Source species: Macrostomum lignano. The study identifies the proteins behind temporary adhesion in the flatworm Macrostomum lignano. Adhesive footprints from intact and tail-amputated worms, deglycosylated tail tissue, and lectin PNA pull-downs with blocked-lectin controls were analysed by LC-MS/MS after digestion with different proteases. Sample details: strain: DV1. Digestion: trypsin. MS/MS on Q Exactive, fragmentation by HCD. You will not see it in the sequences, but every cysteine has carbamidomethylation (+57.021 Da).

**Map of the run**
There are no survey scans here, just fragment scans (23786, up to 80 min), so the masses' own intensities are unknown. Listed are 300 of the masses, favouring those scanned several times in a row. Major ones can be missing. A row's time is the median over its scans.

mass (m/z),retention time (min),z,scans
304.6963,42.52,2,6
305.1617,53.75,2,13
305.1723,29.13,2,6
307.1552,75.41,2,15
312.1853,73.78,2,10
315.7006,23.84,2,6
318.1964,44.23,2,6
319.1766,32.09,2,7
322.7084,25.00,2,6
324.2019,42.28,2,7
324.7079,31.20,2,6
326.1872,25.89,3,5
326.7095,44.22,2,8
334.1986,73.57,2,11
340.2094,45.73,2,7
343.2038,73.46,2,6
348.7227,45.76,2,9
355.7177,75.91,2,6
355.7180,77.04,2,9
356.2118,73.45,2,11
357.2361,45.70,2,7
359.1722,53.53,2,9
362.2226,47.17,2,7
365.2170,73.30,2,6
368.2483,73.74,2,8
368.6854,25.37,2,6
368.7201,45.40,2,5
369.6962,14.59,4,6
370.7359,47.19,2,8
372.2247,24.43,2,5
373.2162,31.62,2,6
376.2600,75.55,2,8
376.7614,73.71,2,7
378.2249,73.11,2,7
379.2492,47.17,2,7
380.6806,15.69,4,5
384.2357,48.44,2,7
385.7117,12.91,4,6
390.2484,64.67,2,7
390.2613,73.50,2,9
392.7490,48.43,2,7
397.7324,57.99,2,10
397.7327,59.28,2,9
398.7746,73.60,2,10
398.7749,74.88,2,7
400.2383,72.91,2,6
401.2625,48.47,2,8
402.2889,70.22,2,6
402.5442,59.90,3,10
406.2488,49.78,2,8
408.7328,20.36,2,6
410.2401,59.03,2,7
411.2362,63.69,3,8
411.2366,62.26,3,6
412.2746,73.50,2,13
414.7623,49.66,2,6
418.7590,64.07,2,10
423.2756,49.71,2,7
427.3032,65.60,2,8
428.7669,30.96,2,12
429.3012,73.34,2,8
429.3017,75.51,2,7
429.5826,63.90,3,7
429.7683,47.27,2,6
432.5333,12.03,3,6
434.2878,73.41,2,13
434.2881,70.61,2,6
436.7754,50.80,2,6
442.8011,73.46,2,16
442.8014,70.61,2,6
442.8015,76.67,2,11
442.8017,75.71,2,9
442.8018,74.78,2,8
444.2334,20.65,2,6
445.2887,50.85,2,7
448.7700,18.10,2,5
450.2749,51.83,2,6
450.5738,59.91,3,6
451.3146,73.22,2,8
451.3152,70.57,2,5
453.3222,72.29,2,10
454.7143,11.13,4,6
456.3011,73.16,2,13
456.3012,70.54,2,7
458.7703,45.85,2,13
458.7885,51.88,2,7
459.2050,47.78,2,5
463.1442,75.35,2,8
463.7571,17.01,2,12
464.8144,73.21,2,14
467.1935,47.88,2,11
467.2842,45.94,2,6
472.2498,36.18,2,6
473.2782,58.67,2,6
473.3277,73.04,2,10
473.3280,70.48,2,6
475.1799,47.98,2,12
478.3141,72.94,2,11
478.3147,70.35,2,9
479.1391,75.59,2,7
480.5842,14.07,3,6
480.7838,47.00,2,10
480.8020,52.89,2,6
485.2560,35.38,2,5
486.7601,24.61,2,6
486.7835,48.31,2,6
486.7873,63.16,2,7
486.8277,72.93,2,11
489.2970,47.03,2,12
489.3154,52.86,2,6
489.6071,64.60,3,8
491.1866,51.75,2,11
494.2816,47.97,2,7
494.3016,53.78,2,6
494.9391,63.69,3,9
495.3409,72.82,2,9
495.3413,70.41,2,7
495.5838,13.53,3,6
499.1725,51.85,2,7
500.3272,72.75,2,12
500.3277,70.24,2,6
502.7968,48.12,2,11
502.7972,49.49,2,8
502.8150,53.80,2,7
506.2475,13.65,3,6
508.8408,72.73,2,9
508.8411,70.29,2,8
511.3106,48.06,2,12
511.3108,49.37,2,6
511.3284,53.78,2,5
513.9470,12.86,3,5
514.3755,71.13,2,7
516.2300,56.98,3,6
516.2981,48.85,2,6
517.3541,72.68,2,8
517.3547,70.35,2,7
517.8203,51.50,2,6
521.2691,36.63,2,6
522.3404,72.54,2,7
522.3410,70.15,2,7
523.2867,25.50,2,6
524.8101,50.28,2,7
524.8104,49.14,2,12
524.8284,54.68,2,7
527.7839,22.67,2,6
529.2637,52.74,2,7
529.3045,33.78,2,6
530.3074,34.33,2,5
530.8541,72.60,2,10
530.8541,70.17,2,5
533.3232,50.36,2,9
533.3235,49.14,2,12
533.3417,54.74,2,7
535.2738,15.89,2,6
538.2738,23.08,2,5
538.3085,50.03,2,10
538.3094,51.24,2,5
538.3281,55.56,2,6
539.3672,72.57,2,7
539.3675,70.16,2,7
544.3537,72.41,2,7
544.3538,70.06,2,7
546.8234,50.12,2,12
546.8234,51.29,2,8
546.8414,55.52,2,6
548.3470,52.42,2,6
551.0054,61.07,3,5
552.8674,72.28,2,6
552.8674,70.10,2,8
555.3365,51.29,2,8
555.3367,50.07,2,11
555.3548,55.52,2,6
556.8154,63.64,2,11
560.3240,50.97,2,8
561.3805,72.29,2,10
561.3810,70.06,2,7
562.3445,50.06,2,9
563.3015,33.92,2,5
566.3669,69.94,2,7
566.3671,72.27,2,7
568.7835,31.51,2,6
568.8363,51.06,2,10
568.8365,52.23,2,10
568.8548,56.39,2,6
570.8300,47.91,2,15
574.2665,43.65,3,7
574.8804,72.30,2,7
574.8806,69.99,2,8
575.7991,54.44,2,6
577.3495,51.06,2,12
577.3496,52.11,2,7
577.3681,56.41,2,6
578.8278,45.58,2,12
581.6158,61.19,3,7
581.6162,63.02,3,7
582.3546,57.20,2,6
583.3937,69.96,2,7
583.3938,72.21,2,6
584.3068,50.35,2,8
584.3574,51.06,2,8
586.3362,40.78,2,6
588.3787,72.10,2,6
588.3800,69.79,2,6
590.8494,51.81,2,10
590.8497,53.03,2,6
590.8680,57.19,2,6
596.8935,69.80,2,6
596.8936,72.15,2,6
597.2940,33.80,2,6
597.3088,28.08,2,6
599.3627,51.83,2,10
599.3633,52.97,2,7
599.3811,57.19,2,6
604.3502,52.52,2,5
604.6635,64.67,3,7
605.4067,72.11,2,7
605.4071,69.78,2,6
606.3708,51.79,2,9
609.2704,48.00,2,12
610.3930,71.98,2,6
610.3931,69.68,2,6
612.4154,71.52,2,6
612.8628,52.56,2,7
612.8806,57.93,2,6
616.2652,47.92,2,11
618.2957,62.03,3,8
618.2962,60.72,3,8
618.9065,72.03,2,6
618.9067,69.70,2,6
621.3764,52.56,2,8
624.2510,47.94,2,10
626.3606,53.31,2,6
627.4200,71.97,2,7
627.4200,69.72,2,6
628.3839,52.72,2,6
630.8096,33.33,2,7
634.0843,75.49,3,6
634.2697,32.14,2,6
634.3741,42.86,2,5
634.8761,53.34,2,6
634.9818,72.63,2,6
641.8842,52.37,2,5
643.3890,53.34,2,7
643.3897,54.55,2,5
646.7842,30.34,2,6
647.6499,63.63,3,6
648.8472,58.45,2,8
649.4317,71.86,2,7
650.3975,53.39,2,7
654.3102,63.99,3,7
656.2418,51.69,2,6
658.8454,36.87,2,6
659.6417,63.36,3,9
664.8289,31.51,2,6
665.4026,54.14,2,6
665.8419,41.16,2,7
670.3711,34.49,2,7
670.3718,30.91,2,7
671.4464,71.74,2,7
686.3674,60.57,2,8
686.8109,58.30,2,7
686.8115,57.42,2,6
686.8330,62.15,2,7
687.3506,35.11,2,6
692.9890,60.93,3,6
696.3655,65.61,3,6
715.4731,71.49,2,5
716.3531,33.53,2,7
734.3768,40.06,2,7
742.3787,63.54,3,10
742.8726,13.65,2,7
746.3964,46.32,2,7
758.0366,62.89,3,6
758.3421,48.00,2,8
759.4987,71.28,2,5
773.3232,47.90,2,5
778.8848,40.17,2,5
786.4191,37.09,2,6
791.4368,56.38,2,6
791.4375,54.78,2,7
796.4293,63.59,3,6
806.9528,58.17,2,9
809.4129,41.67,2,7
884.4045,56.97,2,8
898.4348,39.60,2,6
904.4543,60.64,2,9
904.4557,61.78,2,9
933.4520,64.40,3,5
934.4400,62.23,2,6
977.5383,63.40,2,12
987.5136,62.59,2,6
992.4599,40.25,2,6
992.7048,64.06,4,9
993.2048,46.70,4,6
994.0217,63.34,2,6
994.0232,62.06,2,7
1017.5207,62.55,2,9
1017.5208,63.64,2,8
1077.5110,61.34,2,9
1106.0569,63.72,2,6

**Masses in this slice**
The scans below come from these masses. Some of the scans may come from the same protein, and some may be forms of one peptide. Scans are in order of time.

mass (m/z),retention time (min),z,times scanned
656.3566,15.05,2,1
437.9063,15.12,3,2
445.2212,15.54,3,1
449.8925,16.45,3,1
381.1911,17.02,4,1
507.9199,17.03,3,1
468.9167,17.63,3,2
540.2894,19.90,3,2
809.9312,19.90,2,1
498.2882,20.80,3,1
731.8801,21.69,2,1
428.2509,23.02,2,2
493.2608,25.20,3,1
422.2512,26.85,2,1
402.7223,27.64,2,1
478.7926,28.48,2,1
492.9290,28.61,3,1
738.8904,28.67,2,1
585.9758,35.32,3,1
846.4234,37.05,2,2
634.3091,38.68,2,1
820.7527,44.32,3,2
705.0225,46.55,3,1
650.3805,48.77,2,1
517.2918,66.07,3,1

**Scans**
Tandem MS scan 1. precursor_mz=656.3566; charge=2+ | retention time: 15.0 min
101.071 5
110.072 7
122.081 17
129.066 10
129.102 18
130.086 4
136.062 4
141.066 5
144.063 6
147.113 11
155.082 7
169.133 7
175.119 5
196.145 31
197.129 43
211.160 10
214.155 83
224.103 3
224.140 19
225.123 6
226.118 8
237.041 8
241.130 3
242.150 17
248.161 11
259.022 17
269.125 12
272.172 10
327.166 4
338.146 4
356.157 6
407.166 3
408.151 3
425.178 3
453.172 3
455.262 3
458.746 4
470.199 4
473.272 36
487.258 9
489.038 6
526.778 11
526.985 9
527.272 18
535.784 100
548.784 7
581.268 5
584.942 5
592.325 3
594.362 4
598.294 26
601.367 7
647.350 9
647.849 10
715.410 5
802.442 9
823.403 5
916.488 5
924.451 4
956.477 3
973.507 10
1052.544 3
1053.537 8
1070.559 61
Peptide call: QLPGNSNKPQTK (confident, 99%)
Ions assigned: 535.784 (y10^2+), 214.155 (a2), 1070.559 (y10), 473.272 (y4), 598.294 (int(PGNSNK)), 224.140 (b2-H2O), 129.102 (y1-H2O), 527.272 (y10-NH3^2+), 242.150 (b2), 269.125 (int(PGN)), 147.113 (y1), 526.778 (y10-H2O^2+), 248.161 (y2), 647.849 (prec-H2O^2+ iso1), 973.507 (y9), 647.350 (prec-H2O^2+), 487.258 (y9^2+), 802.442 (y7), 226.118 (int(PQ)), 1053.537 (y10-NH3), 155.082 (int(PG)), 601.367 (y5), 225.123 (b2-NH3), 356.157 (int(PGNS)), 715.410 (y6), 916.488 (y8), 101.071 (a1), 130.086 (y1-NH3), 470.199 (int(PGNSN)), 458.746 (y8^2+), 327.166 (int(PQT)), 956.477 (y9-NH3), 592.325 (y11^2+), 455.262 (y4-H2O), 1052.544 (y10-H2O)

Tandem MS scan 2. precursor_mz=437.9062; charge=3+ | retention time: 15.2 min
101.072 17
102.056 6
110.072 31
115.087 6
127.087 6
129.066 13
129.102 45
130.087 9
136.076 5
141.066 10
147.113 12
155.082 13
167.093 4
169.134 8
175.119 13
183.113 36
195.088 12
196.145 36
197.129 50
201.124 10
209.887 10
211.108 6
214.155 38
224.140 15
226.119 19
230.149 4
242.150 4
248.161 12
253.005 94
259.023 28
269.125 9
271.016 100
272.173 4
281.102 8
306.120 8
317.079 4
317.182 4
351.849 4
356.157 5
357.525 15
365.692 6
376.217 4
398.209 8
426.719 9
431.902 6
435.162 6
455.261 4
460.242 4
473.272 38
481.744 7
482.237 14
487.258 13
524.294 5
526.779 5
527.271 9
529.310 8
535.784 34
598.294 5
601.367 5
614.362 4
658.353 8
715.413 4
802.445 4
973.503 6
Same neutral mass as scan 1, in a different charge state and at about the same time. The peaks in common include scan 1's y2, y4, y5, y6, y7, y9, y9^2+ and y10^2+.
Peptide call: QLPGNSNKPQTK (confident, 99%)
Ions assigned: 129.102 (y1-H2O), 214.155 (a2), 473.272 (y4), 535.784 (y10^2+), 101.072 (a1), 224.140 (b2-H2O), 357.525 (y10^3+), 487.258 (y9^2+), 147.113 (y1), 248.161 (y2), 130.087 (y1-NH3), 269.125 (int(PGN)), 527.271 (y10-NH3^2+), 973.503 (y9), 431.902 (prec-H2O^3+), 598.294 (int(PGNSNK)), 356.157 (int(PGNS)), 601.367 (y5), 526.779 (y10-H2O^2+), 376.217 (y3), 802.445 (y7), 242.150 (b2), 715.413 (y6), 455.261 (y4-H2O), 230.149 (y2-H2O)

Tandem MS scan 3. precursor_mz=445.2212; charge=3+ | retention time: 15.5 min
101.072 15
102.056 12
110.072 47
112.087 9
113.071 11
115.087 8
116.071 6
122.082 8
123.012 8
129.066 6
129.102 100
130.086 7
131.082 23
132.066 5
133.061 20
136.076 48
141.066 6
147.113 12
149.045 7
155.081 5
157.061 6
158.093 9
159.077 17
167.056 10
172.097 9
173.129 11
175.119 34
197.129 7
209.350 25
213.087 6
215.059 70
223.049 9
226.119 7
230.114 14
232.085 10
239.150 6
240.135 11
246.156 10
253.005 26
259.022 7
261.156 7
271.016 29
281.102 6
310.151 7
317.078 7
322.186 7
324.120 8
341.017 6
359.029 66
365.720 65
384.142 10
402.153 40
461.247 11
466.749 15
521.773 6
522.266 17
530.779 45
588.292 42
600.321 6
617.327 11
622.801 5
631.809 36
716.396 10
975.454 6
Peptide call: ASDQSDLRGQTR (confident, 99%)
Ions assigned: 365.720 (y6^2+), 530.779 (y9^2+), 588.292 (y10^2+), 631.809 (y11^2+), 175.119 (y1), 131.082 (a2), 522.266 (y9-NH3^2+), 159.077 (b2), 101.072 (imm Q), 466.749 (y8^2+), 461.247 (y4), 112.087 (imm R-NH3), 158.093 (y1-NH3), 600.321 (y5-NH3), 521.773 (y9-H2O^2+), 141.066 (b2-H2O), 622.801 (y11-H2O^2+)

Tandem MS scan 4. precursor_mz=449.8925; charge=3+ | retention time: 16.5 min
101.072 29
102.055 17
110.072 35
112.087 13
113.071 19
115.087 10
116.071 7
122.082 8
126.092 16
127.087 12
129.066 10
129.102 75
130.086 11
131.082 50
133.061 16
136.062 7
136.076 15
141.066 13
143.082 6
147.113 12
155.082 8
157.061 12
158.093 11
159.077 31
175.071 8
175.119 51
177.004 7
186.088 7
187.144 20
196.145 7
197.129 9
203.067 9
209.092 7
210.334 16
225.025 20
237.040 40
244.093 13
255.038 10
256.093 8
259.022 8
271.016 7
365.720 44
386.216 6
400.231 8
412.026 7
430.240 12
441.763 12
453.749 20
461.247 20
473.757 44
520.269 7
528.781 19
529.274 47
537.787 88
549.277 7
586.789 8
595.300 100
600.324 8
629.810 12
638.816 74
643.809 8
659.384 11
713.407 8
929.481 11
Peptide call: ASDQSELRGQTR (confident, 99%)
Ions assigned: 595.300 (y10^2+), 537.787 (y9^2+), 638.816 (y11^2+), 175.119 (y1), 131.082 (a2), 529.274 (y9-NH3^2+), 473.757 (y8^2+), 365.720 (y6^2+), 159.077 (b2), 101.072 (imm Q), 461.247 (y4), 528.781 (y9-H2O^2+), 102.055 (imm E), 244.093 (int(DQ)), 112.087 (imm R-NH3), 141.066 (b2-H2O), 629.810 (y11-H2O^2+), 430.240 (y7^2+), 158.093 (y1-NH3), 929.481 (y8-NH3), 203.067 (int(SD)), 175.071 (int(SD-CO)), 586.789 (y10-NH3^2+), 600.324 (y5-NH3), 713.407 (y6-NH3), 256.093 (b3-H2O), 186.088 (int(GQ)), 386.216 (y3-H2O)

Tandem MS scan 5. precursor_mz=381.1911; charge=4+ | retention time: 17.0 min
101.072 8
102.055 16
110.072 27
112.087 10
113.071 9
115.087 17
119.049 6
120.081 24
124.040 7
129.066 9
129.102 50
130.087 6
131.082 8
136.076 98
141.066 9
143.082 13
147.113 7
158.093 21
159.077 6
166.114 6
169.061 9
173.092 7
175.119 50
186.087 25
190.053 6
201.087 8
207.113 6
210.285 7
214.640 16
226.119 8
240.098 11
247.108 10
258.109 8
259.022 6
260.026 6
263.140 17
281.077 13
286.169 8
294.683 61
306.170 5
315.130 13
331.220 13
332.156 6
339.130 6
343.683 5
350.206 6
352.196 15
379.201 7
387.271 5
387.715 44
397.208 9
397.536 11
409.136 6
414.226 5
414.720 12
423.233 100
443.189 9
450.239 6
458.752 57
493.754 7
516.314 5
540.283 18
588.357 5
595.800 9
Peptide call: NAEQYAAADKERR (confident, 99%)
Ions assigned: 423.233 (y7^2+), 136.076 (imm Y), 294.683 (y4^2+), 458.752 (y8^2+), 175.119 (y1), 387.715 (y6^2+), 186.087 (b2), 158.093 (a2), 540.283 (y9^2+), 115.087 (int(AA-CO)), 102.055 (imm E), 352.196 (y5^2+), 143.082 (int(AA)), 315.130 (b3), 331.220 (y2), 414.720 (y7-NH3^2+), 240.098 (int(EQ-H2O)), 112.087 (imm R-NH3), 595.800 (y10-NH3^2+), 443.189 (b4), 169.061 (b2-NH3), 101.072 (imm Q), 258.109 (int(EQ)), 201.087 (int(AE)), 286.169 (y4-NH3^2+), 173.092 (int(AE-CO)), 379.201 (y6-NH3^2+), 166.114 (y2^2+), 450.239 (y8-NH3^2+), 414.226 (y7-H2O^2+), 306.170 (y8^3+), 588.357 (y4), 343.683 (y5-NH3^2+)

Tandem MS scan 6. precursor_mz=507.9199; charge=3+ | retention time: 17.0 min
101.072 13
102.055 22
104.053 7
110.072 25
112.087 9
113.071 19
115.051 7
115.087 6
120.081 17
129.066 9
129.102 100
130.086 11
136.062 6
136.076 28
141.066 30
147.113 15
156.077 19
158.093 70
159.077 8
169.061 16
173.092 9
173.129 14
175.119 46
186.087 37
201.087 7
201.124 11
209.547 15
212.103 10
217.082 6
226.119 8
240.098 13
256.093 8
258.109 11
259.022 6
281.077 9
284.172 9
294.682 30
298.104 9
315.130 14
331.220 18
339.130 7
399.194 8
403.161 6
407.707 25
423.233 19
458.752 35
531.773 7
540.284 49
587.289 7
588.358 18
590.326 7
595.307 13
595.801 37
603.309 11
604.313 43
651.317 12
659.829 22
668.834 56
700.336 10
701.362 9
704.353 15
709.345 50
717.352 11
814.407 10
Same neutral mass as scan 5, in a different charge state and at about the same time. Shared peaks include that scan's b3, y1, y2, y4, y4^2+, y7^2+, y8^2+ and y9^2+.
Peptide call: NAEQYAAADKERR (confident, 99%)
Ions assigned: 158.093 (a2), 668.834 (y11^2+), 540.284 (y9^2+), 175.119 (y1), 604.313 (y10^2+), 595.801 (y10-NH3^2+), 186.087 (b2), 458.752 (y8^2+), 294.682 (y4^2+), 136.076 (imm Y), 102.055 (imm E), 659.829 (y11-H2O^2+), 423.233 (y7^2+), 588.358 (y4), 331.220 (y2), 169.061 (b2-NH3), 704.353 (y12^2+), 315.130 (b3), 101.072 (imm Q), 595.307 (y10-H2O^2+), 240.098 (int(EQ-H2O)), 258.109 (int(EQ)), 112.087 (imm R-NH3), 173.092 (int(AE-CO)), 298.104 (b3-NH3), 201.087 (int(AE)), 531.773 (y9-NH3^2+)

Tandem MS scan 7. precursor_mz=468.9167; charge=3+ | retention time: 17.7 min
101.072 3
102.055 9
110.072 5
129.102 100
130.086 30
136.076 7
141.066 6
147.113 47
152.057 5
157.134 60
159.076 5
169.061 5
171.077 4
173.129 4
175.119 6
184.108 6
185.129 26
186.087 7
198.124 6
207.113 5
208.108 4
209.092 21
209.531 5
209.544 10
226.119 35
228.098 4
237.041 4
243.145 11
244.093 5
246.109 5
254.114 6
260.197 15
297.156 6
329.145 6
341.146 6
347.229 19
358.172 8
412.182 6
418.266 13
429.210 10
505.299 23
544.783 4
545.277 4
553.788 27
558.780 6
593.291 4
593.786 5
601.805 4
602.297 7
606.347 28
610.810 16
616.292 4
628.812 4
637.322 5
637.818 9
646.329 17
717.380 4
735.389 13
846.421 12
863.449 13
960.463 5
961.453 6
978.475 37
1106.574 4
Peptide call: LANKDQETSASIK (confident, 99%)
Ions assigned: 129.102 (y1-H2O), 157.134 (a2), 147.113 (y1), 978.475 (y9), 130.086 (y1-NH3), 606.347 (y6), 553.788 (y10^2+), 185.129 (b2), 505.299 (y5), 347.229 (y3), 646.329 (y12^2+), 610.810 (y11^2+), 260.197 (y2), 735.389 (y7), 863.449 (y8), 418.266 (y4), 846.421 (y8-NH3), 243.145 (int(NK)), 429.210 (int(ANKD)), 637.818 (y12-NH3^2+), 102.055 (imm E), 358.172 (int(NKD)), 602.297 (y11-NH3^2+), 186.087 (int(AN)), 141.066 (int(SA-H2O)), 961.453 (y9-NH3), 960.463 (y9-H2O), 159.076 (int(SA)), 244.093 (int(DQ)), 637.322 (y12-H2O^2+), 246.109 (int(SAS)), 545.277 (y10-NH3^2+), 1106.574 (y10), 228.098 (int(SAS-H2O)), 601.805 (y11-H2O^2+), 544.783 (y10-H2O^2+), 717.380 (y7-H2O), 101.072 (imm Q)

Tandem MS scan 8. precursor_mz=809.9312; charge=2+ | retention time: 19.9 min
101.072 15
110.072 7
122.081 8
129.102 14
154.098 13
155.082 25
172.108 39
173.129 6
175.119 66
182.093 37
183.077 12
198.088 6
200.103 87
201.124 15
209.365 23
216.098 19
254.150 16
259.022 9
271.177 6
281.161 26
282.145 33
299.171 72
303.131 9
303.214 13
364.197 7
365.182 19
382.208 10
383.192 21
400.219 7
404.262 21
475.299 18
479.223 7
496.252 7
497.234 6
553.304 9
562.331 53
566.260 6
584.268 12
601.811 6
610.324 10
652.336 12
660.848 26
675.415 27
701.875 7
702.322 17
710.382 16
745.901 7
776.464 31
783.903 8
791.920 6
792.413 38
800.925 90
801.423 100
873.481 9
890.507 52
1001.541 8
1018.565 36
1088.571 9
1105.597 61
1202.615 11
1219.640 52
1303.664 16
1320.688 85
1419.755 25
Peptide call: QAVTNSQNTLSATKR (confident, 99%)
Ions assigned: 801.423 (prec-NH3^2+), 800.925 (prec-H2O^2+), 200.103 (b2), 1320.688 (y12), 299.171 (b3), 175.119 (y1), 1105.597 (y10), 562.331 (y5), 890.507 (y8), 1219.640 (y11), 172.108 (a2), 182.093 (b2-H2O), 1018.565 (y9), 282.145 (b3-NH3), 776.464 (y7), 675.415 (y6), 660.848 (y12^2+), 281.161 (b3-H2O), 1419.755 (y13), 383.192 (b4-NH3), 404.262 (y3), 216.098 (int(TN)), 475.299 (y4), 1303.664 (y12-NH3), 710.382 (y13^2+), 201.124 (int(VT)), 101.072 (a1), 303.214 (y2), 584.268 (b6-NH3), 652.336 (y12-NH3^2+), 183.077 (b2-NH3), 1202.615 (y11-NH3), 610.324 (y11^2+), 382.208 (b4-H2O), 553.304 (y10^2+), 303.131 (int(TNS)), 1088.571 (y10-NH3), 873.481 (y8-NH3), 1001.541 (y9-NH3), 701.875 (y13-NH3^2+), 400.219 (b4), 496.252 (b5-H2O), 745.901 (y14^2+), 173.129 (int(VT-CO)), 271.177 (a3), 497.234 (b5-NH3), 601.811 (y11-NH3^2+), 198.088 (int(TN-H2O))

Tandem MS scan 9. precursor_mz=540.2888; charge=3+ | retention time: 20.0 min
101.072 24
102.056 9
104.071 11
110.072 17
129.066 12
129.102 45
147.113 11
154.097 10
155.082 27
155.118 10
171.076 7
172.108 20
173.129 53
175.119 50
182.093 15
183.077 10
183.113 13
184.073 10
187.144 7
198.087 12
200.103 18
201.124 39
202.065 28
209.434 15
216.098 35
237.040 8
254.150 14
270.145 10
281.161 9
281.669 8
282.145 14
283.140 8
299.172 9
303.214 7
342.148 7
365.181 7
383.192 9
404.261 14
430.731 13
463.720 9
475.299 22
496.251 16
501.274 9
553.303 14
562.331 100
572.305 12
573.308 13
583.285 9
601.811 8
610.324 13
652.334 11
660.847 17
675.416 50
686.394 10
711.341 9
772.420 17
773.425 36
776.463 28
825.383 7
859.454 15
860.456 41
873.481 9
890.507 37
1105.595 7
Same neutral mass as scan 8, at another charge and at about the same time. Shared peaks include scan 8's y5, y6, y7, y8, y10, y10^2+, y11^2+ and y12^2+.
Peptide call: QAVTNSQNTLSATKR (confident, 99%)
Ions assigned: 562.331 (y5), 173.129 (int(VT-CO)), 175.119 (y1), 675.416 (y6), 201.124 (int(VT)), 890.507 (y8), 216.098 (int(TN)), 776.463 (y7), 101.072 (a1), 475.299 (y4), 172.108 (a2), 200.103 (b2), 660.847 (y12^2+), 496.251 (b5-H2O), 182.093 (b2-H2O), 404.261 (y3), 553.303 (y10^2+), 282.145 (b3-NH3), 183.113 (int(VT-H2O)), 610.324 (y11^2+), 198.087 (int(TN-H2O)), 652.334 (y12-NH3^2+), 183.077 (b2-NH3), 281.161 (b3-H2O), 711.341 (b7-H2O), 383.192 (b4-NH3), 299.172 (b3), 873.481 (y8-NH3), 583.285 (b6-H2O), 501.274 (y9-NH3^2+), 601.811 (y11-NH3^2+), 281.669 (y5^2+), 303.214 (y2), 1105.595 (y10), 825.383 (b8-H2O)

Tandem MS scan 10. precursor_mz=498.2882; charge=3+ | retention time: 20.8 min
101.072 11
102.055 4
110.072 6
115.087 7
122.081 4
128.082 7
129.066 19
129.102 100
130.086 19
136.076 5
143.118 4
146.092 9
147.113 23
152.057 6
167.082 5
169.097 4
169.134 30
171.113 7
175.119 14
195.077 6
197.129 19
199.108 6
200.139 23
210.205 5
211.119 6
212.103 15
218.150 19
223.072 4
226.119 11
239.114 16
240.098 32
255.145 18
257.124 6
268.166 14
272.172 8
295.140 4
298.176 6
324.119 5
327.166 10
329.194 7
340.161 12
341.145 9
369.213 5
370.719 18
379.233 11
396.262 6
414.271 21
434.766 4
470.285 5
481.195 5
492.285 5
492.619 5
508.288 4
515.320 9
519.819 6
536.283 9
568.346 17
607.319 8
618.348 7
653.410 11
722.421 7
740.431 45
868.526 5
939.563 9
Peptide call: QQTPVAKPQTPVAK (confident, 99%)
Ions assigned: 129.102 (y1-H2O), 740.431 (y7), 240.098 (b2-NH3), 169.134 (int(PV-CO)), 147.113 (y1), 200.139 (y2-H2O), 414.271 (y4), 197.129 (int(PV)), 218.150 (y2), 130.086 (y1-NH3), 370.719 (y7^2+), 568.346 (y11^2+), 239.114 (b2-H2O), 268.166 (int(PVA)), 340.161 (b3-H2O), 101.072 (a1), 379.233 (y11^3+), 226.119 (int(PQ)), 327.166 (int(QTP)), 515.320 (y5), 939.563 (y9), 341.145 (b3-NH3), 536.283 (b5-H2O), 607.319 (b6-H2O), 722.421 (y7-H2O), 171.113 (int(VA)), 199.108 (int(TP)), 257.124 (b2), 519.819 (y10^2+), 396.262 (y4-H2O), 298.176 (int(TPV)), 369.213 (int(TPVA)), 470.285 (y9^2+), 868.526 (y8), 492.619 (prec-H2O^3+ iso1), 492.285 (prec-H2O^3+), 434.766 (y8^2+), 143.118 (int(VA-CO))

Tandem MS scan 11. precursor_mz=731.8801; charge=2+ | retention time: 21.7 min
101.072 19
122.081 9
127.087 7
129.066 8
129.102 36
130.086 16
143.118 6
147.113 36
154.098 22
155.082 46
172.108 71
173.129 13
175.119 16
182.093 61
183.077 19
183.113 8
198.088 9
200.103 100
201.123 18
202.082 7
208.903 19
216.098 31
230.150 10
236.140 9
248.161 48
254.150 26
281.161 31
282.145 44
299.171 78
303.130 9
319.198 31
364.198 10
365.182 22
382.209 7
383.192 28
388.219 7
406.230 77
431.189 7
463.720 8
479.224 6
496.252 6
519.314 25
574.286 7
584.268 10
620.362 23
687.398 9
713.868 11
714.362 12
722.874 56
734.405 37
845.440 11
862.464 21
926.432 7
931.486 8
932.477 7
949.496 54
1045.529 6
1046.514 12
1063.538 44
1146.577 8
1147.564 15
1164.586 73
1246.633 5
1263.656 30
Relative to scan 9, the neutral mass is about 156.10 Da lighter. Shared peaks include scan 9's b2 and b3. Shifted by that mass: scan 9's y2 to 147.113 (y1 here), y3 to 248.161 (y2 here), y4 to 319.198 (y3 here), y5 to 406.230 (y4 here), y6 to 519.314 (y5 here).
Peptide call: QAVTNSQNTLSATK (confident, 99%)
Ions assigned: 200.103 (b2), 299.171 (b3), 406.230 (y4), 1164.586 (y11), 172.108 (a2), 182.093 (b2-H2O), 722.874 (prec-H2O^2+), 949.496 (y9), 248.161 (y2), 282.145 (b3-NH3), 1063.538 (y10), 734.405 (y7), 129.102 (y1-H2O), 147.113 (y1), 216.098 (int(TN)), 281.161 (b3-H2O), 319.198 (y3), 1263.656 (y12), 383.192 (b4-NH3), 519.314 (y5), 620.362 (y6), 862.464 (y8), 101.072 (a1), 183.077 (b2-NH3), 201.123 (int(VT)), 130.086 (y1-NH3), 1147.564 (y11-NH3), 173.129 (int(VT-CO)), 1046.514 (y10-NH3), 845.440 (y8-NH3), 230.150 (y2-H2O), 584.268 (b6-NH3), 303.130 (int(TNS)), 198.088 (int(TN-H2O)), 183.113 (int(VT-H2O)), 931.486 (y9-H2O), 1146.577 (y11-H2O), 382.209 (b4-H2O), 431.189 (int(TNSQ)), 388.219 (y4-H2O), 932.477 (y9-NH3), 574.286 (y11-NH3^2+), 202.082 (int(NS)), 926.432 (b9-H2O), 1045.529 (y10-H2O), 496.252 (b5-H2O), 1246.633 (y12-NH3)

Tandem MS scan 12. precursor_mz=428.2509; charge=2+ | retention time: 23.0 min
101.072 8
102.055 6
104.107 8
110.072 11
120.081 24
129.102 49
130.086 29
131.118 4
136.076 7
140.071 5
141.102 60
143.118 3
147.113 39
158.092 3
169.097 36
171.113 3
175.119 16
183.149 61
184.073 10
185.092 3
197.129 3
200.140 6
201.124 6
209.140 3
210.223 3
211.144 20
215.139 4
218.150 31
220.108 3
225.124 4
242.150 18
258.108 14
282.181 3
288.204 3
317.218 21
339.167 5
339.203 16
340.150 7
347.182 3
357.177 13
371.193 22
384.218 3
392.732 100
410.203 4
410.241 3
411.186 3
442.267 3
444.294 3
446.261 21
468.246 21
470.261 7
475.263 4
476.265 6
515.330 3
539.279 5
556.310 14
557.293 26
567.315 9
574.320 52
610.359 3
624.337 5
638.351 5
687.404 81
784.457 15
Peptide call: APLQEVAK (confident, 99%)
Ions assigned: 392.732 (y7^2+), 687.404 (y6), 183.149 (int(PL-CO)), 141.102 (a2), 574.320 (y5), 129.102 (y1-H2O), 147.113 (y1), 169.097 (b2), 218.150 (y2), 130.086 (y1-NH3), 557.293 (y5-NH3), 371.193 (int(LQE)), 446.261 (y4), 468.246 (int(PLQE)), 317.218 (y3), 211.144 (int(PL)), 242.150 (int(LQ)), 339.203 (int(PLQ)), 784.457 (y7), 258.108 (int(QE)), 556.310 (y5-H2O), 357.177 (int(QEV)), 567.315 (int(PLQEV)), 101.072 (imm Q), 470.261 (int(LQEV)), 102.055 (imm E), 200.140 (y2-H2O), 201.124 (y2-NH3), 638.351 (b6), 539.279 (b5), 339.167 (int(QEV-H2O)), 384.218 (y7-NH3^2+), 410.241 (b4), 143.118 (int(VA-CO)), 610.359 (a6), 171.113 (int(VA)), 282.181 (b3)

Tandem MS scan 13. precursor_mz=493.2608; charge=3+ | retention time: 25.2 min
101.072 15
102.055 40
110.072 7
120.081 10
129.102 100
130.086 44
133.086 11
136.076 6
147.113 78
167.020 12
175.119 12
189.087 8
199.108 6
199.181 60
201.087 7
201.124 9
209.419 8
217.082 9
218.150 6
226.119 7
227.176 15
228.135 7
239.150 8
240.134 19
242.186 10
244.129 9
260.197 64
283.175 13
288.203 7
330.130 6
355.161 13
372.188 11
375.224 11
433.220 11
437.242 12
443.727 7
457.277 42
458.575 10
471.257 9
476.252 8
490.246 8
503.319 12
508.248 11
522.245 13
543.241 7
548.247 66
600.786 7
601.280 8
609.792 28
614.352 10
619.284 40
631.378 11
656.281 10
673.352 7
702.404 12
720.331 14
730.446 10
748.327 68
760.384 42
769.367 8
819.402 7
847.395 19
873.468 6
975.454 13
Peptide call: RFEDAEVQKDIK (confident, 99%)
Ions assigned: 129.102 (y1-H2O), 147.113 (y1), 748.327 (b6), 548.247 (b4), 260.197 (y2), 130.086 (y1-NH3), 619.284 (b5), 102.055 (imm E), 609.792 (b10^2+), 847.395 (b7), 101.072 (imm Q), 720.331 (a6), 975.454 (b8), 503.319 (y4), 375.224 (y3), 433.220 (b3), 372.188 (int(QKD)), 631.378 (y5), 614.352 (y5-NH3), 242.186 (y2-H2O), 730.446 (y6), 120.081 (imm F), 471.257 (int(VQKD)), 244.129 (int(KD)), 600.786 (b10-H2O^2+), 228.135 (int(VQ)), 201.087 (int(AE)), 819.402 (a7)
Probable second peptide in the scan: LLSTDPAAAK (2+, m/z 493.78): 218.150 (y2), 227.176 (b2), 457.277 (y5), 673.352 (y7), 760.384 (y8), 873.468 (y9)

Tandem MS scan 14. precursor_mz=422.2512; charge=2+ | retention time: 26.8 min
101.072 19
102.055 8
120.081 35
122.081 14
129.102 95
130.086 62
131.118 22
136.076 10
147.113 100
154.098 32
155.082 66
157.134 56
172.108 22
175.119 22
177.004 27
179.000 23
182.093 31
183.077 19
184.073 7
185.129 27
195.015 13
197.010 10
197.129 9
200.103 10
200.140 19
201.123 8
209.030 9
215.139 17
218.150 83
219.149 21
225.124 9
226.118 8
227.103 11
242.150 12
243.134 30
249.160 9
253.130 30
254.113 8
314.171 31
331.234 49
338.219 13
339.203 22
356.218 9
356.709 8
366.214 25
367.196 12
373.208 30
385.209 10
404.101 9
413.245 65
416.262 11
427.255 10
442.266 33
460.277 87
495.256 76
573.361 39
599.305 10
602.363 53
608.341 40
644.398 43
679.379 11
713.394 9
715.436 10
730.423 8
Peptide call: QAAIELAK (confident, 99%)
Ions assigned: 147.113 (y1), 129.102 (y1-H2O), 460.277 (y4), 218.150 (y2), 495.256 (b5-H2O), 413.245 (prec-H2O^2+), 130.086 (y1-NH3), 157.134 (int(AI-CO)), 331.234 (y3), 644.398 (y6), 608.341 (b6-H2O), 573.361 (y5), 442.266 (y4-H2O), 314.171 (int(AIE)), 182.093 (b2-H2O), 253.130 (b3-H2O), 243.134 (int(IE)), 185.129 (int(AI)), 366.214 (b4-H2O), 172.108 (a2), 183.077 (b2-NH3), 101.072 (a1), 200.140 (y2-H2O), 215.139 (int(IE-CO)), 367.196 (b4-NH3), 679.379 (b7-H2O), 427.255 (int(AIEL)), 715.436 (y7), 200.103 (b2), 385.209 (int(AAIE)), 225.124 (int(IE-H2O)), 356.218 (int(IEL)), 254.113 (b3-NH3), 201.123 (y2-NH3), 102.055 (imm E)

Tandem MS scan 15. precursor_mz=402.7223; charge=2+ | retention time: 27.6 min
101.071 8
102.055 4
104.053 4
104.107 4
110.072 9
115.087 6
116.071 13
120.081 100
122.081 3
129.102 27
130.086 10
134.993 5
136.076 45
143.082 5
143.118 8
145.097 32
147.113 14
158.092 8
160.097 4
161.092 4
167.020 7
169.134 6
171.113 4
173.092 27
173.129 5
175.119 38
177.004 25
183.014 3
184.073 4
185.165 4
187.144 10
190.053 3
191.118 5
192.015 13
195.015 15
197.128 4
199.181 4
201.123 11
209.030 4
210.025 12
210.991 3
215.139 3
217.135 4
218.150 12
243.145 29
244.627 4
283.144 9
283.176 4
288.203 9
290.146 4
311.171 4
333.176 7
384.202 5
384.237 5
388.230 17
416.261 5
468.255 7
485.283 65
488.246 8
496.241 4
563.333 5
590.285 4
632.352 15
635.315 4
Peptide call: TAFPGGVR (fairly confident, 95%)
Ions assigned: 120.081 (imm F), 485.283 (y5), 175.119 (y1), 145.097 (a2), 243.145 (y5^2+), 173.092 (b2), 388.230 (y4), 632.352 (y6), 158.092 (y1-NH3), 468.255 (y5-NH3), 311.171 (int(PGGV))

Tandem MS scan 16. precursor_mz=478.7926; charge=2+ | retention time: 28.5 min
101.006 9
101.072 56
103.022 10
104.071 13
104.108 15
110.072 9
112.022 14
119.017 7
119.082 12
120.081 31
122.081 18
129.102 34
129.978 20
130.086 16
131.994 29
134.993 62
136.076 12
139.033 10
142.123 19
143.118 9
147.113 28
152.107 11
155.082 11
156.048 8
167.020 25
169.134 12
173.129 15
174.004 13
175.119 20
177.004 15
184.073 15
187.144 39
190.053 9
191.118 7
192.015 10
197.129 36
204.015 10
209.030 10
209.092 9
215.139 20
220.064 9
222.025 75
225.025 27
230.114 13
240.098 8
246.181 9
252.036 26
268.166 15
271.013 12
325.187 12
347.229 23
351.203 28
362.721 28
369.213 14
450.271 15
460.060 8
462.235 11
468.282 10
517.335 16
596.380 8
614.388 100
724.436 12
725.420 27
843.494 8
Peptide call: LTQPGLTVK (confident, 99%)
Ions assigned: 614.388 (y6), 101.072 (imm Q), 187.144 (a2), 197.129 (b2-H2O), 129.102 (y1-H2O), 147.113 (y1), 362.721 (y7-H2O^2+), 725.420 (y7-NH3), 347.229 (y3), 215.139 (b2), 517.335 (y5), 130.086 (y1-NH3), 268.166 (int(PGL)), 369.213 (int(PGLT)), 724.436 (y7-H2O), 325.187 (b3-H2O), 468.282 (int(PGLTV)), 246.181 (y2), 843.494 (y8), 596.380 (y6-H2O)

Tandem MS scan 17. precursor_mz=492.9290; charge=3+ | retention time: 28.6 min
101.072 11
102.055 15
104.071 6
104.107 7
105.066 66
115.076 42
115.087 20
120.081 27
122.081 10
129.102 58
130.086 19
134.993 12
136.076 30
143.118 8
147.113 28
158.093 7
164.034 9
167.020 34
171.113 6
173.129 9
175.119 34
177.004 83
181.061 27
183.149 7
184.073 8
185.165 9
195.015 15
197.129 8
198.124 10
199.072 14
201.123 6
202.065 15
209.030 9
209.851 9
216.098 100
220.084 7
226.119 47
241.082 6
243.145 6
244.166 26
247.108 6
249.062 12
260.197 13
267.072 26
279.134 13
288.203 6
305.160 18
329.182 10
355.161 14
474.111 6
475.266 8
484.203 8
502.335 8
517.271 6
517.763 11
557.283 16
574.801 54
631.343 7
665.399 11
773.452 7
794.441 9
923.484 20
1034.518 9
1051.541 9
Peptide call: SQLPQEEYNKLK (confident, 99%)
Ions assigned: 216.098 (b2), 129.102 (y1-H2O), 574.801 (y9^2+), 136.076 (imm Y), 147.113 (y1), 923.484 (y7), 130.086 (y1-NH3), 102.055 (imm E), 199.072 (b2-NH3), 355.161 (int(PQE)), 260.197 (y2), 665.399 (y5), 101.072 (imm Q), 517.763 (y8-NH3^2+), 329.182 (b3), 1051.541 (y8), 1034.518 (y8-NH3), 794.441 (y6), 502.335 (y4), 484.203 (int(PQEE)), 631.343 (y10^2+), 517.271 (y8-H2O^2+)

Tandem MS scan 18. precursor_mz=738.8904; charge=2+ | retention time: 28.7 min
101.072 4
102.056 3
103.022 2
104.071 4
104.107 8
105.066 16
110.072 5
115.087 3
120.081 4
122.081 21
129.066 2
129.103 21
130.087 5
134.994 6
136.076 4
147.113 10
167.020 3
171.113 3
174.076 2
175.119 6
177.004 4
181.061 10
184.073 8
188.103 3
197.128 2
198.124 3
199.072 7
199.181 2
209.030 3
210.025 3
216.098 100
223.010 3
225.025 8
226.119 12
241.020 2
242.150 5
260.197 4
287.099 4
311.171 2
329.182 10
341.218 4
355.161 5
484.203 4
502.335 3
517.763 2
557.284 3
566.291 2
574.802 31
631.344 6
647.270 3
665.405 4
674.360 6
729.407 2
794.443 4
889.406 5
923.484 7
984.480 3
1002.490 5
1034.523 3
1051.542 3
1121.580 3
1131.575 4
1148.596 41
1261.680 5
Same neutral mass as scan 17, in a different charge state and at about the same time. Shared peaks include scan 17's y2, y4, y5, y6, y7, y8, y9^2+ and y10^2+.
Peptide call: SQLPQEEYNKLK (confident, 99%)
Ions assigned: 216.098 (b2), 1148.596 (y9), 574.802 (y9^2+), 129.103 (y1-H2O), 226.119 (int(PQ)), 147.113 (y1), 329.182 (b3), 923.484 (y7), 199.072 (b2-NH3), 631.344 (y10^2+), 130.087 (y1-NH3), 1261.680 (y10), 355.161 (int(PQE)), 242.150 (int(QL)), 136.076 (imm Y), 794.443 (y6), 260.197 (y2), 484.203 (int(PQEE)), 1131.575 (y9-NH3), 665.405 (y5), 101.072 (imm Q), 502.335 (y4), 1051.542 (y8), 198.124 (int(PQ-CO)), 647.270 (int(PQEEY)), 188.103 (a2), 102.056 (imm E), 1034.523 (y8-NH3), 517.763 (y8-NH3^2+), 311.171 (b3-H2O), 566.291 (y9-NH3^2+)

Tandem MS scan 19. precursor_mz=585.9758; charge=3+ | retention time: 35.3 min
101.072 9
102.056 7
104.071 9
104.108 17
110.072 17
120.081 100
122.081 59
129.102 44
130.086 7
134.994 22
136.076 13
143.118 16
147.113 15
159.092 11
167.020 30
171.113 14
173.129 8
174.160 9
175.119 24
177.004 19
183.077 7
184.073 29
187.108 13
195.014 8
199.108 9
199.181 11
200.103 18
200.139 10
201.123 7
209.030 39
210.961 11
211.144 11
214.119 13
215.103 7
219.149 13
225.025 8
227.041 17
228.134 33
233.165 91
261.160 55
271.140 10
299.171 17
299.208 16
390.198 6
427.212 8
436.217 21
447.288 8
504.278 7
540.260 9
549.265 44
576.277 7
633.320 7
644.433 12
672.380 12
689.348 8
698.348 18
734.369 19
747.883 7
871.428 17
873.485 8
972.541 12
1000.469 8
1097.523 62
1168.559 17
Peptide call: unknown

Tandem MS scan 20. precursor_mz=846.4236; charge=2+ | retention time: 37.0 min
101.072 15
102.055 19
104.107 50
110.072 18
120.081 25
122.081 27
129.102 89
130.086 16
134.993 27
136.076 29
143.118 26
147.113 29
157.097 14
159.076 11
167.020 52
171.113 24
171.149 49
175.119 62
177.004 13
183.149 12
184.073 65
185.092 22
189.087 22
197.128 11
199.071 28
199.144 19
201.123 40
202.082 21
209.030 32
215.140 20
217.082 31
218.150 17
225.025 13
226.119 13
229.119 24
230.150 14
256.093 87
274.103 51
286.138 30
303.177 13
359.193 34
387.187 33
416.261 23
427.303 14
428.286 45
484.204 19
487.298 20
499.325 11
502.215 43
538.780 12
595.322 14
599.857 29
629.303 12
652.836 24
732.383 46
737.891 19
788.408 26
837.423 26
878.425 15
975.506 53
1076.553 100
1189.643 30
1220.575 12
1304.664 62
Peptide call: DTGIDITKDNMALQR as its M+1 isotope (confident, 99%)
Ions assigned: 1076.553 (y9), 256.093 (b3-H2O), 175.119 (y1), 1304.664 (y11), 975.506 (y8), 274.103 (b3), 732.383 (y6), 502.215 (b5), 201.123 (int(ID-CO)), 359.193 (a4), 387.187 (b4), 217.082 (b2), 286.138 (int(GID)), 1189.643 (y10), 199.071 (b2-H2O), 788.408 (y14^2+), 143.118 (int(GI-CO)), 229.119 (int(ID)), 652.836 (y11^2+), 171.113 (int(GI)), 416.261 (y3), 189.087 (a2), 487.298 (y4), 215.140 (int(IT)), 484.204 (b5-H2O), 737.891 (y13^2+), 101.072 (imm Q), 595.322 (y10^2+), 230.150 (int(TK)), 303.177 (y2), 538.780 (y9^2+), 197.128 (int(IT-H2O)), 159.076 (int(TG))

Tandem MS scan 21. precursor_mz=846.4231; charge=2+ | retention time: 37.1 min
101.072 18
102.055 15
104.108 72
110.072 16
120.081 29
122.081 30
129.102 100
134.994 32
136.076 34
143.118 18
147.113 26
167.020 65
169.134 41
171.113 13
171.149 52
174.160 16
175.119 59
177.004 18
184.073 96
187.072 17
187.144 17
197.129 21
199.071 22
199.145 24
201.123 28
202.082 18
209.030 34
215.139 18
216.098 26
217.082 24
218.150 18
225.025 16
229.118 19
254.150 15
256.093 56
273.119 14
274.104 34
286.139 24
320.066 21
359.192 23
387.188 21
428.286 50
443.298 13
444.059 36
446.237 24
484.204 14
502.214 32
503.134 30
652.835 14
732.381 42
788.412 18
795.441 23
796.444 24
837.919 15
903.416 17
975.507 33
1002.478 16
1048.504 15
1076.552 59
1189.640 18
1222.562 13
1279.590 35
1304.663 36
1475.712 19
Peptide call: DTGIDITKDNMALQR as its M+1 isotope (fairly confident, 90%)
Ions assigned: 175.119 (y1), 1076.552 (y9), 256.093 (b3-H2O), 732.381 (y6), 1304.663 (y11), 274.104 (b3), 975.507 (y8), 502.214 (b5), 286.139 (int(GID)), 217.082 (b2), 359.192 (a4), 199.071 (b2-H2O), 387.188 (b4), 1189.640 (y10), 788.412 (y14^2+), 101.072 (imm Q), 484.204 (b5-H2O), 652.835 (y11^2+)

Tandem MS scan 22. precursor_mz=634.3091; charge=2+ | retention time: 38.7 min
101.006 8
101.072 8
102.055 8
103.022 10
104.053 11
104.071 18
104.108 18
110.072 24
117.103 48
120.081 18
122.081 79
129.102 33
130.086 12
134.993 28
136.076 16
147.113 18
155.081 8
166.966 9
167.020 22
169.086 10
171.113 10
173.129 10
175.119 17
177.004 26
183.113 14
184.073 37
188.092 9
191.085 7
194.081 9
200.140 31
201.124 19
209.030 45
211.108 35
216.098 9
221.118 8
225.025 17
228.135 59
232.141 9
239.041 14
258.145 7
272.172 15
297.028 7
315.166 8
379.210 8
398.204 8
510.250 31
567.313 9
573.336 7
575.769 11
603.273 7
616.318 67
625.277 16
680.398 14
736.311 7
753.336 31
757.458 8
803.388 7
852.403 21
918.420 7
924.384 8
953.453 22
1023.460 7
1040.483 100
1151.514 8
Peptide call: VQSTVQDMFGR (confident, 99%)
Ions assigned: 1040.483 (y9), 228.135 (b2), 211.108 (b2-NH3), 200.140 (a2), 753.336 (y6), 510.250 (y4), 953.453 (y8), 852.403 (y7), 120.081 (imm F), 175.119 (y1), 625.277 (y5), 104.053 (imm M), 575.769 (y10-H2O^2+), 232.141 (y2), 379.210 (y3), 315.166 (b3), 398.204 (b4-H2O), 1151.514 (y10-NH3), 101.072 (imm Q), 736.311 (y6-NH3), 1023.460 (y9-NH3)

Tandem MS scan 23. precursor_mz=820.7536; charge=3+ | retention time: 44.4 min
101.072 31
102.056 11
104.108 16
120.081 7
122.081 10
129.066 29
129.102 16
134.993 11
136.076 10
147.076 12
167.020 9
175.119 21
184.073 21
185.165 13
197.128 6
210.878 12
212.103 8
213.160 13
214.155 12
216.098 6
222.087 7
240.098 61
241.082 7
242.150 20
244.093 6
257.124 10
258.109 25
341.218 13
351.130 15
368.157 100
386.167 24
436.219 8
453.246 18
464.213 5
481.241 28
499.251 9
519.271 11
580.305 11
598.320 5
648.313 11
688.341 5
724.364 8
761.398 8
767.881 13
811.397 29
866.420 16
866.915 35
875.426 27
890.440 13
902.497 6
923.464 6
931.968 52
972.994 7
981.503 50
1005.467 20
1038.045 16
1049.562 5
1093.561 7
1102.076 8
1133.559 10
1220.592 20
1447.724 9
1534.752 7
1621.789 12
Peptide call: EQQIVIQSSGGLSKDEIENMVR (confident, 99%)
Ions assigned: 368.157 (b3-H2O), 240.098 (b2-H2O), 931.968 (y17^2+), 981.503 (y18^2+), 866.915 (y16-NH3^2+), 101.072 (imm Q), 811.397 (y15^2+), 481.241 (b4-H2O), 875.426 (y16^2+), 258.109 (b2), 386.167 (b3), 175.119 (y1), 242.150 (int(QI)), 1220.592 (y10), 1005.467 (y8), 866.420 (y16-H2O^2+), 1038.045 (y19^2+), 890.440 (y7), 767.881 (y14^2+), 185.165 (int(IV-CO)), 341.218 (int(QIV)), 213.160 (int(IV)), 214.155 (int(QI-CO)), 1621.789 (y15), 580.305 (b5-H2O), 102.056 (a1), 519.271 (y4), 648.313 (y5), 257.124 (int(QQ)), 1133.559 (y9), 499.251 (b4), 1447.724 (y13), 1102.076 (y20^2+), 761.398 (y6), 724.364 (y13^2+), 1093.561 (y20-NH3^2+), 1534.752 (y14), 972.994 (y18-NH3^2+), 241.082 (b2-NH3), 216.098 (int(QS)), 244.093 (int(EN)), 598.320 (b5)

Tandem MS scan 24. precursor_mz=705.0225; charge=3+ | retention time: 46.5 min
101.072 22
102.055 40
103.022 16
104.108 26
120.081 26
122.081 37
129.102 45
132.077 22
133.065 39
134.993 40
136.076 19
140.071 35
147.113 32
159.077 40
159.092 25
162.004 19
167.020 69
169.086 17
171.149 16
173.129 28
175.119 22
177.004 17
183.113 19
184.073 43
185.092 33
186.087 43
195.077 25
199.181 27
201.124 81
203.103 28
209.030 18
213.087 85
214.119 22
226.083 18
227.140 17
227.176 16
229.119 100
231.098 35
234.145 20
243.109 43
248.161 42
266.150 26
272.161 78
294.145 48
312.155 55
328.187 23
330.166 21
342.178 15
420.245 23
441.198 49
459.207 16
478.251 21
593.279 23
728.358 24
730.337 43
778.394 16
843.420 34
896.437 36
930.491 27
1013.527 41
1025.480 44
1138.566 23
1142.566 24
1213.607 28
Peptide call: ETVEVVNQAEGIIHDTETK as its M+1 isotope (confident, 99%)
Ions assigned: 213.087 (b2-H2O), 312.155 (b3-H2O), 441.198 (b4-H2O), 129.102 (y1-H2O), 730.337 (y6), 248.161 (y2), 1013.527 (y9), 102.055 (a1), 231.098 (b2), 843.420 (y7), 147.113 (y1), 203.103 (a2), 1213.607 (y11), 728.358 (y13^2+), 1142.566 (y10), 593.279 (y5), 328.187 (int(VEV)), 101.072 (imm Q), 330.166 (b3), 478.251 (y4), 459.207 (b4), 342.178 (int(VNQ))

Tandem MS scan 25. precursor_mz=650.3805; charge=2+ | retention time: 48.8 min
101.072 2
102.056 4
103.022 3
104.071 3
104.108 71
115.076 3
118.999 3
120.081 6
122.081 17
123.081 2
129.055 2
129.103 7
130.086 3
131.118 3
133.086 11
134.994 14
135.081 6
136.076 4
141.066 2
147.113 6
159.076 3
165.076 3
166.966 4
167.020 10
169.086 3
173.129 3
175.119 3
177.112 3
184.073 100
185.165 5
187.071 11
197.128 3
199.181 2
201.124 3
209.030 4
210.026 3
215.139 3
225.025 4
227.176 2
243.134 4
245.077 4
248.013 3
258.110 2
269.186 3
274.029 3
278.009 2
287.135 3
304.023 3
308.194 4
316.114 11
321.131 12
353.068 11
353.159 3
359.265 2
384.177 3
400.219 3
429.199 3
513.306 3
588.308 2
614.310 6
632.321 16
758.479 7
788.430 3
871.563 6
Peptide call: ADELLSAQLLVK (fairly confident, 90%)
Ions assigned: 187.071 (b2), 316.114 (b3), 758.479 (y7), 129.103 (y1-H2O), 871.563 (y8), 147.113 (y1), 102.056 (imm E), 159.076 (a2), 429.199 (b4), 130.086 (y1-NH3), 101.072 (imm Q), 359.265 (y3)

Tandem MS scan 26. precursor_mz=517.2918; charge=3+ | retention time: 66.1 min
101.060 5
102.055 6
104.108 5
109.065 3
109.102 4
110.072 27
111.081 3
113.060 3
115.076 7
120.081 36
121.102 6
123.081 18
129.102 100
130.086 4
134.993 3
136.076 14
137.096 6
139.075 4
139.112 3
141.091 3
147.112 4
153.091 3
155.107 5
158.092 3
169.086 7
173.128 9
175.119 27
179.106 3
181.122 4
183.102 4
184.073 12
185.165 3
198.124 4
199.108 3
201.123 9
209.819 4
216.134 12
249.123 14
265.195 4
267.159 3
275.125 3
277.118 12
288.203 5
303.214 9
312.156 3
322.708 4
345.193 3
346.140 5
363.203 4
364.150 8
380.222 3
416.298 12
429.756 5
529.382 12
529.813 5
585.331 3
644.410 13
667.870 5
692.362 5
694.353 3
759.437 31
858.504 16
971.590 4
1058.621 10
Peptide call: SKFESLVDDLIKR (confident, 99%)
Ions assigned: 120.081 (imm F), 759.437 (y6), 175.119 (y1), 858.504 (y7), 249.123 (int(FE-CO)), 644.410 (y5), 216.134 (b2), 277.118 (int(FE)), 416.298 (y3), 529.382 (y4), 1058.621 (y9), 303.214 (y2), 173.128 (int(SL-CO)), 201.123 (int(SL)), 364.150 (int(FES)), 102.055 (imm E), 346.140 (int(FES-H2O)), 529.813 (y9^2+), 667.870 (y11^2+), 429.756 (y7^2+), 692.362 (b6), 971.590 (y8), 322.708 (y5^2+), 198.124 (b2-H2O), 363.203 (b3), 265.195 (y4^2+), 380.222 (y6^2+), 199.108 (b2-NH3), 585.331 (y10-H2O^2+), 345.193 (b3-H2O), 158.092 (y1-NH3)

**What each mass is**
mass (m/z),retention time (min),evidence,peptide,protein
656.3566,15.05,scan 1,QLPGNSNKPQTK,Nucleolin (A0A1I8GPG4)
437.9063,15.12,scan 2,QLPGNSNKPQTK,Nucleolin (A0A1I8GPG4)
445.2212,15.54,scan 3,ASDQSDLRGQTR,a variant or close relative of Nucleolin (A0A1I8GPG4)
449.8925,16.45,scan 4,ASDQSELRGQTR,Nucleolin (A0A1I8GPG4)
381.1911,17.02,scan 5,NAEQYAAADKERR,Heat shock 70 kDa protein cognate 5 (A0A267EW96)
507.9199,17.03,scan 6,NAEQYAAADKERR,Heat shock 70 kDa protein cognate 5 (A0A267EW96)
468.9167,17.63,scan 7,LANKDQETSASIK,Heat shock 70 kDa protein cognate 5 (A0A267EW96)
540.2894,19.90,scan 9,QAVTNSQNTLSATKR,Heat shock 70 kDa protein cognate 5 (A0A267EW96)
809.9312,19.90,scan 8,QAVTNSQNTLSATKR,Heat shock 70 kDa protein cognate 5 (A0A267EW96)
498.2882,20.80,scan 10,QQTPVAKPQTPVAK,a variant or close relative of Nucleolin (A0A1I8GPG4)
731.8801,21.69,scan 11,QAVTNSQNTLSATK,Heat shock 70 kDa protein cognate 5 (A0A267EW96)
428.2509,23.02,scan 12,APLQEVAK,Uncharacterized protein (A0A267DIF4)
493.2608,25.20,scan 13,RFEDAEVQKDIK,Heat shock 70 kDa protein cognate 5 (A0A267EW96)
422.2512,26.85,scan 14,QAAIELAK,Uncharacterized protein (A0A267DIF4)
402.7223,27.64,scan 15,TAFPGGVR,Nucleolin (A0A1I8GPG4)
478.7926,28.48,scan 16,LTQPGLTVK,Nucleolin (A0A1I8GPG4)
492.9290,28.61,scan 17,SQLPQEEYNKLK,Heat shock 70 kDa protein cognate 5 (A0A267EW96)
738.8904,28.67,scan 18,SQLPQEEYNKLK,Heat shock 70 kDa protein cognate 5 (A0A267EW96)
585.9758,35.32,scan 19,unlabelled,-
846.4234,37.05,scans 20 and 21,DTGIDITKDNMALQR as its M+1 isotope,Heat shock 70 kDa protein cognate 5 (A0A267EW96)
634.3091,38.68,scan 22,VQSTVQDMFGR,Heat shock 70 kDa protein cognate 5 (A0A267EW96)
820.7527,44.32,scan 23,EQQIVIQSSGGLSKDEIENMVR,Heat shock 70 kDa protein cognate 5 (A0A267EW96)
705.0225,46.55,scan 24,ETVEVVNQAEGIIHDTETK as its M+1 isotope,Heat shock 70 kDa protein cognate 5 (A0A267EW96)
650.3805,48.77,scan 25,ADELLSAQLLVK,Nucleolin (A0A1I8GPG4)
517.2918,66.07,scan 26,SKFESLVDDLIKR,Heat shock 70 kDa protein cognate 5 (A0A267EW96)

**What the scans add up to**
- Scans 1, 2, 3, 4, 10, 15, 16 and 25: 7 peptides of Nucleolin (A0A1I8GPG4) or of its close relatives.
- Scans 5, 6, 7, 8, 9, 11, 13, 17, 18, 20, 21, 22, 23, 24 and 26: 11 peptides of Heat shock 70 kDa protein cognate 5 (BOX15_Mlig008834g1, A0A267EW96). These scans cover residues 92-106, 111-122, 277-291, 333-345, 379-389, 526-579, 585-596 and 606-618 of its 680 residues.
- Scans 12 and 14: 2 peptides of Uncharacterized protein (BOX15_Mlig000287g1, A0A267DIF4). These scans cover residues 45-52 and 145-152 of its 1093 residues.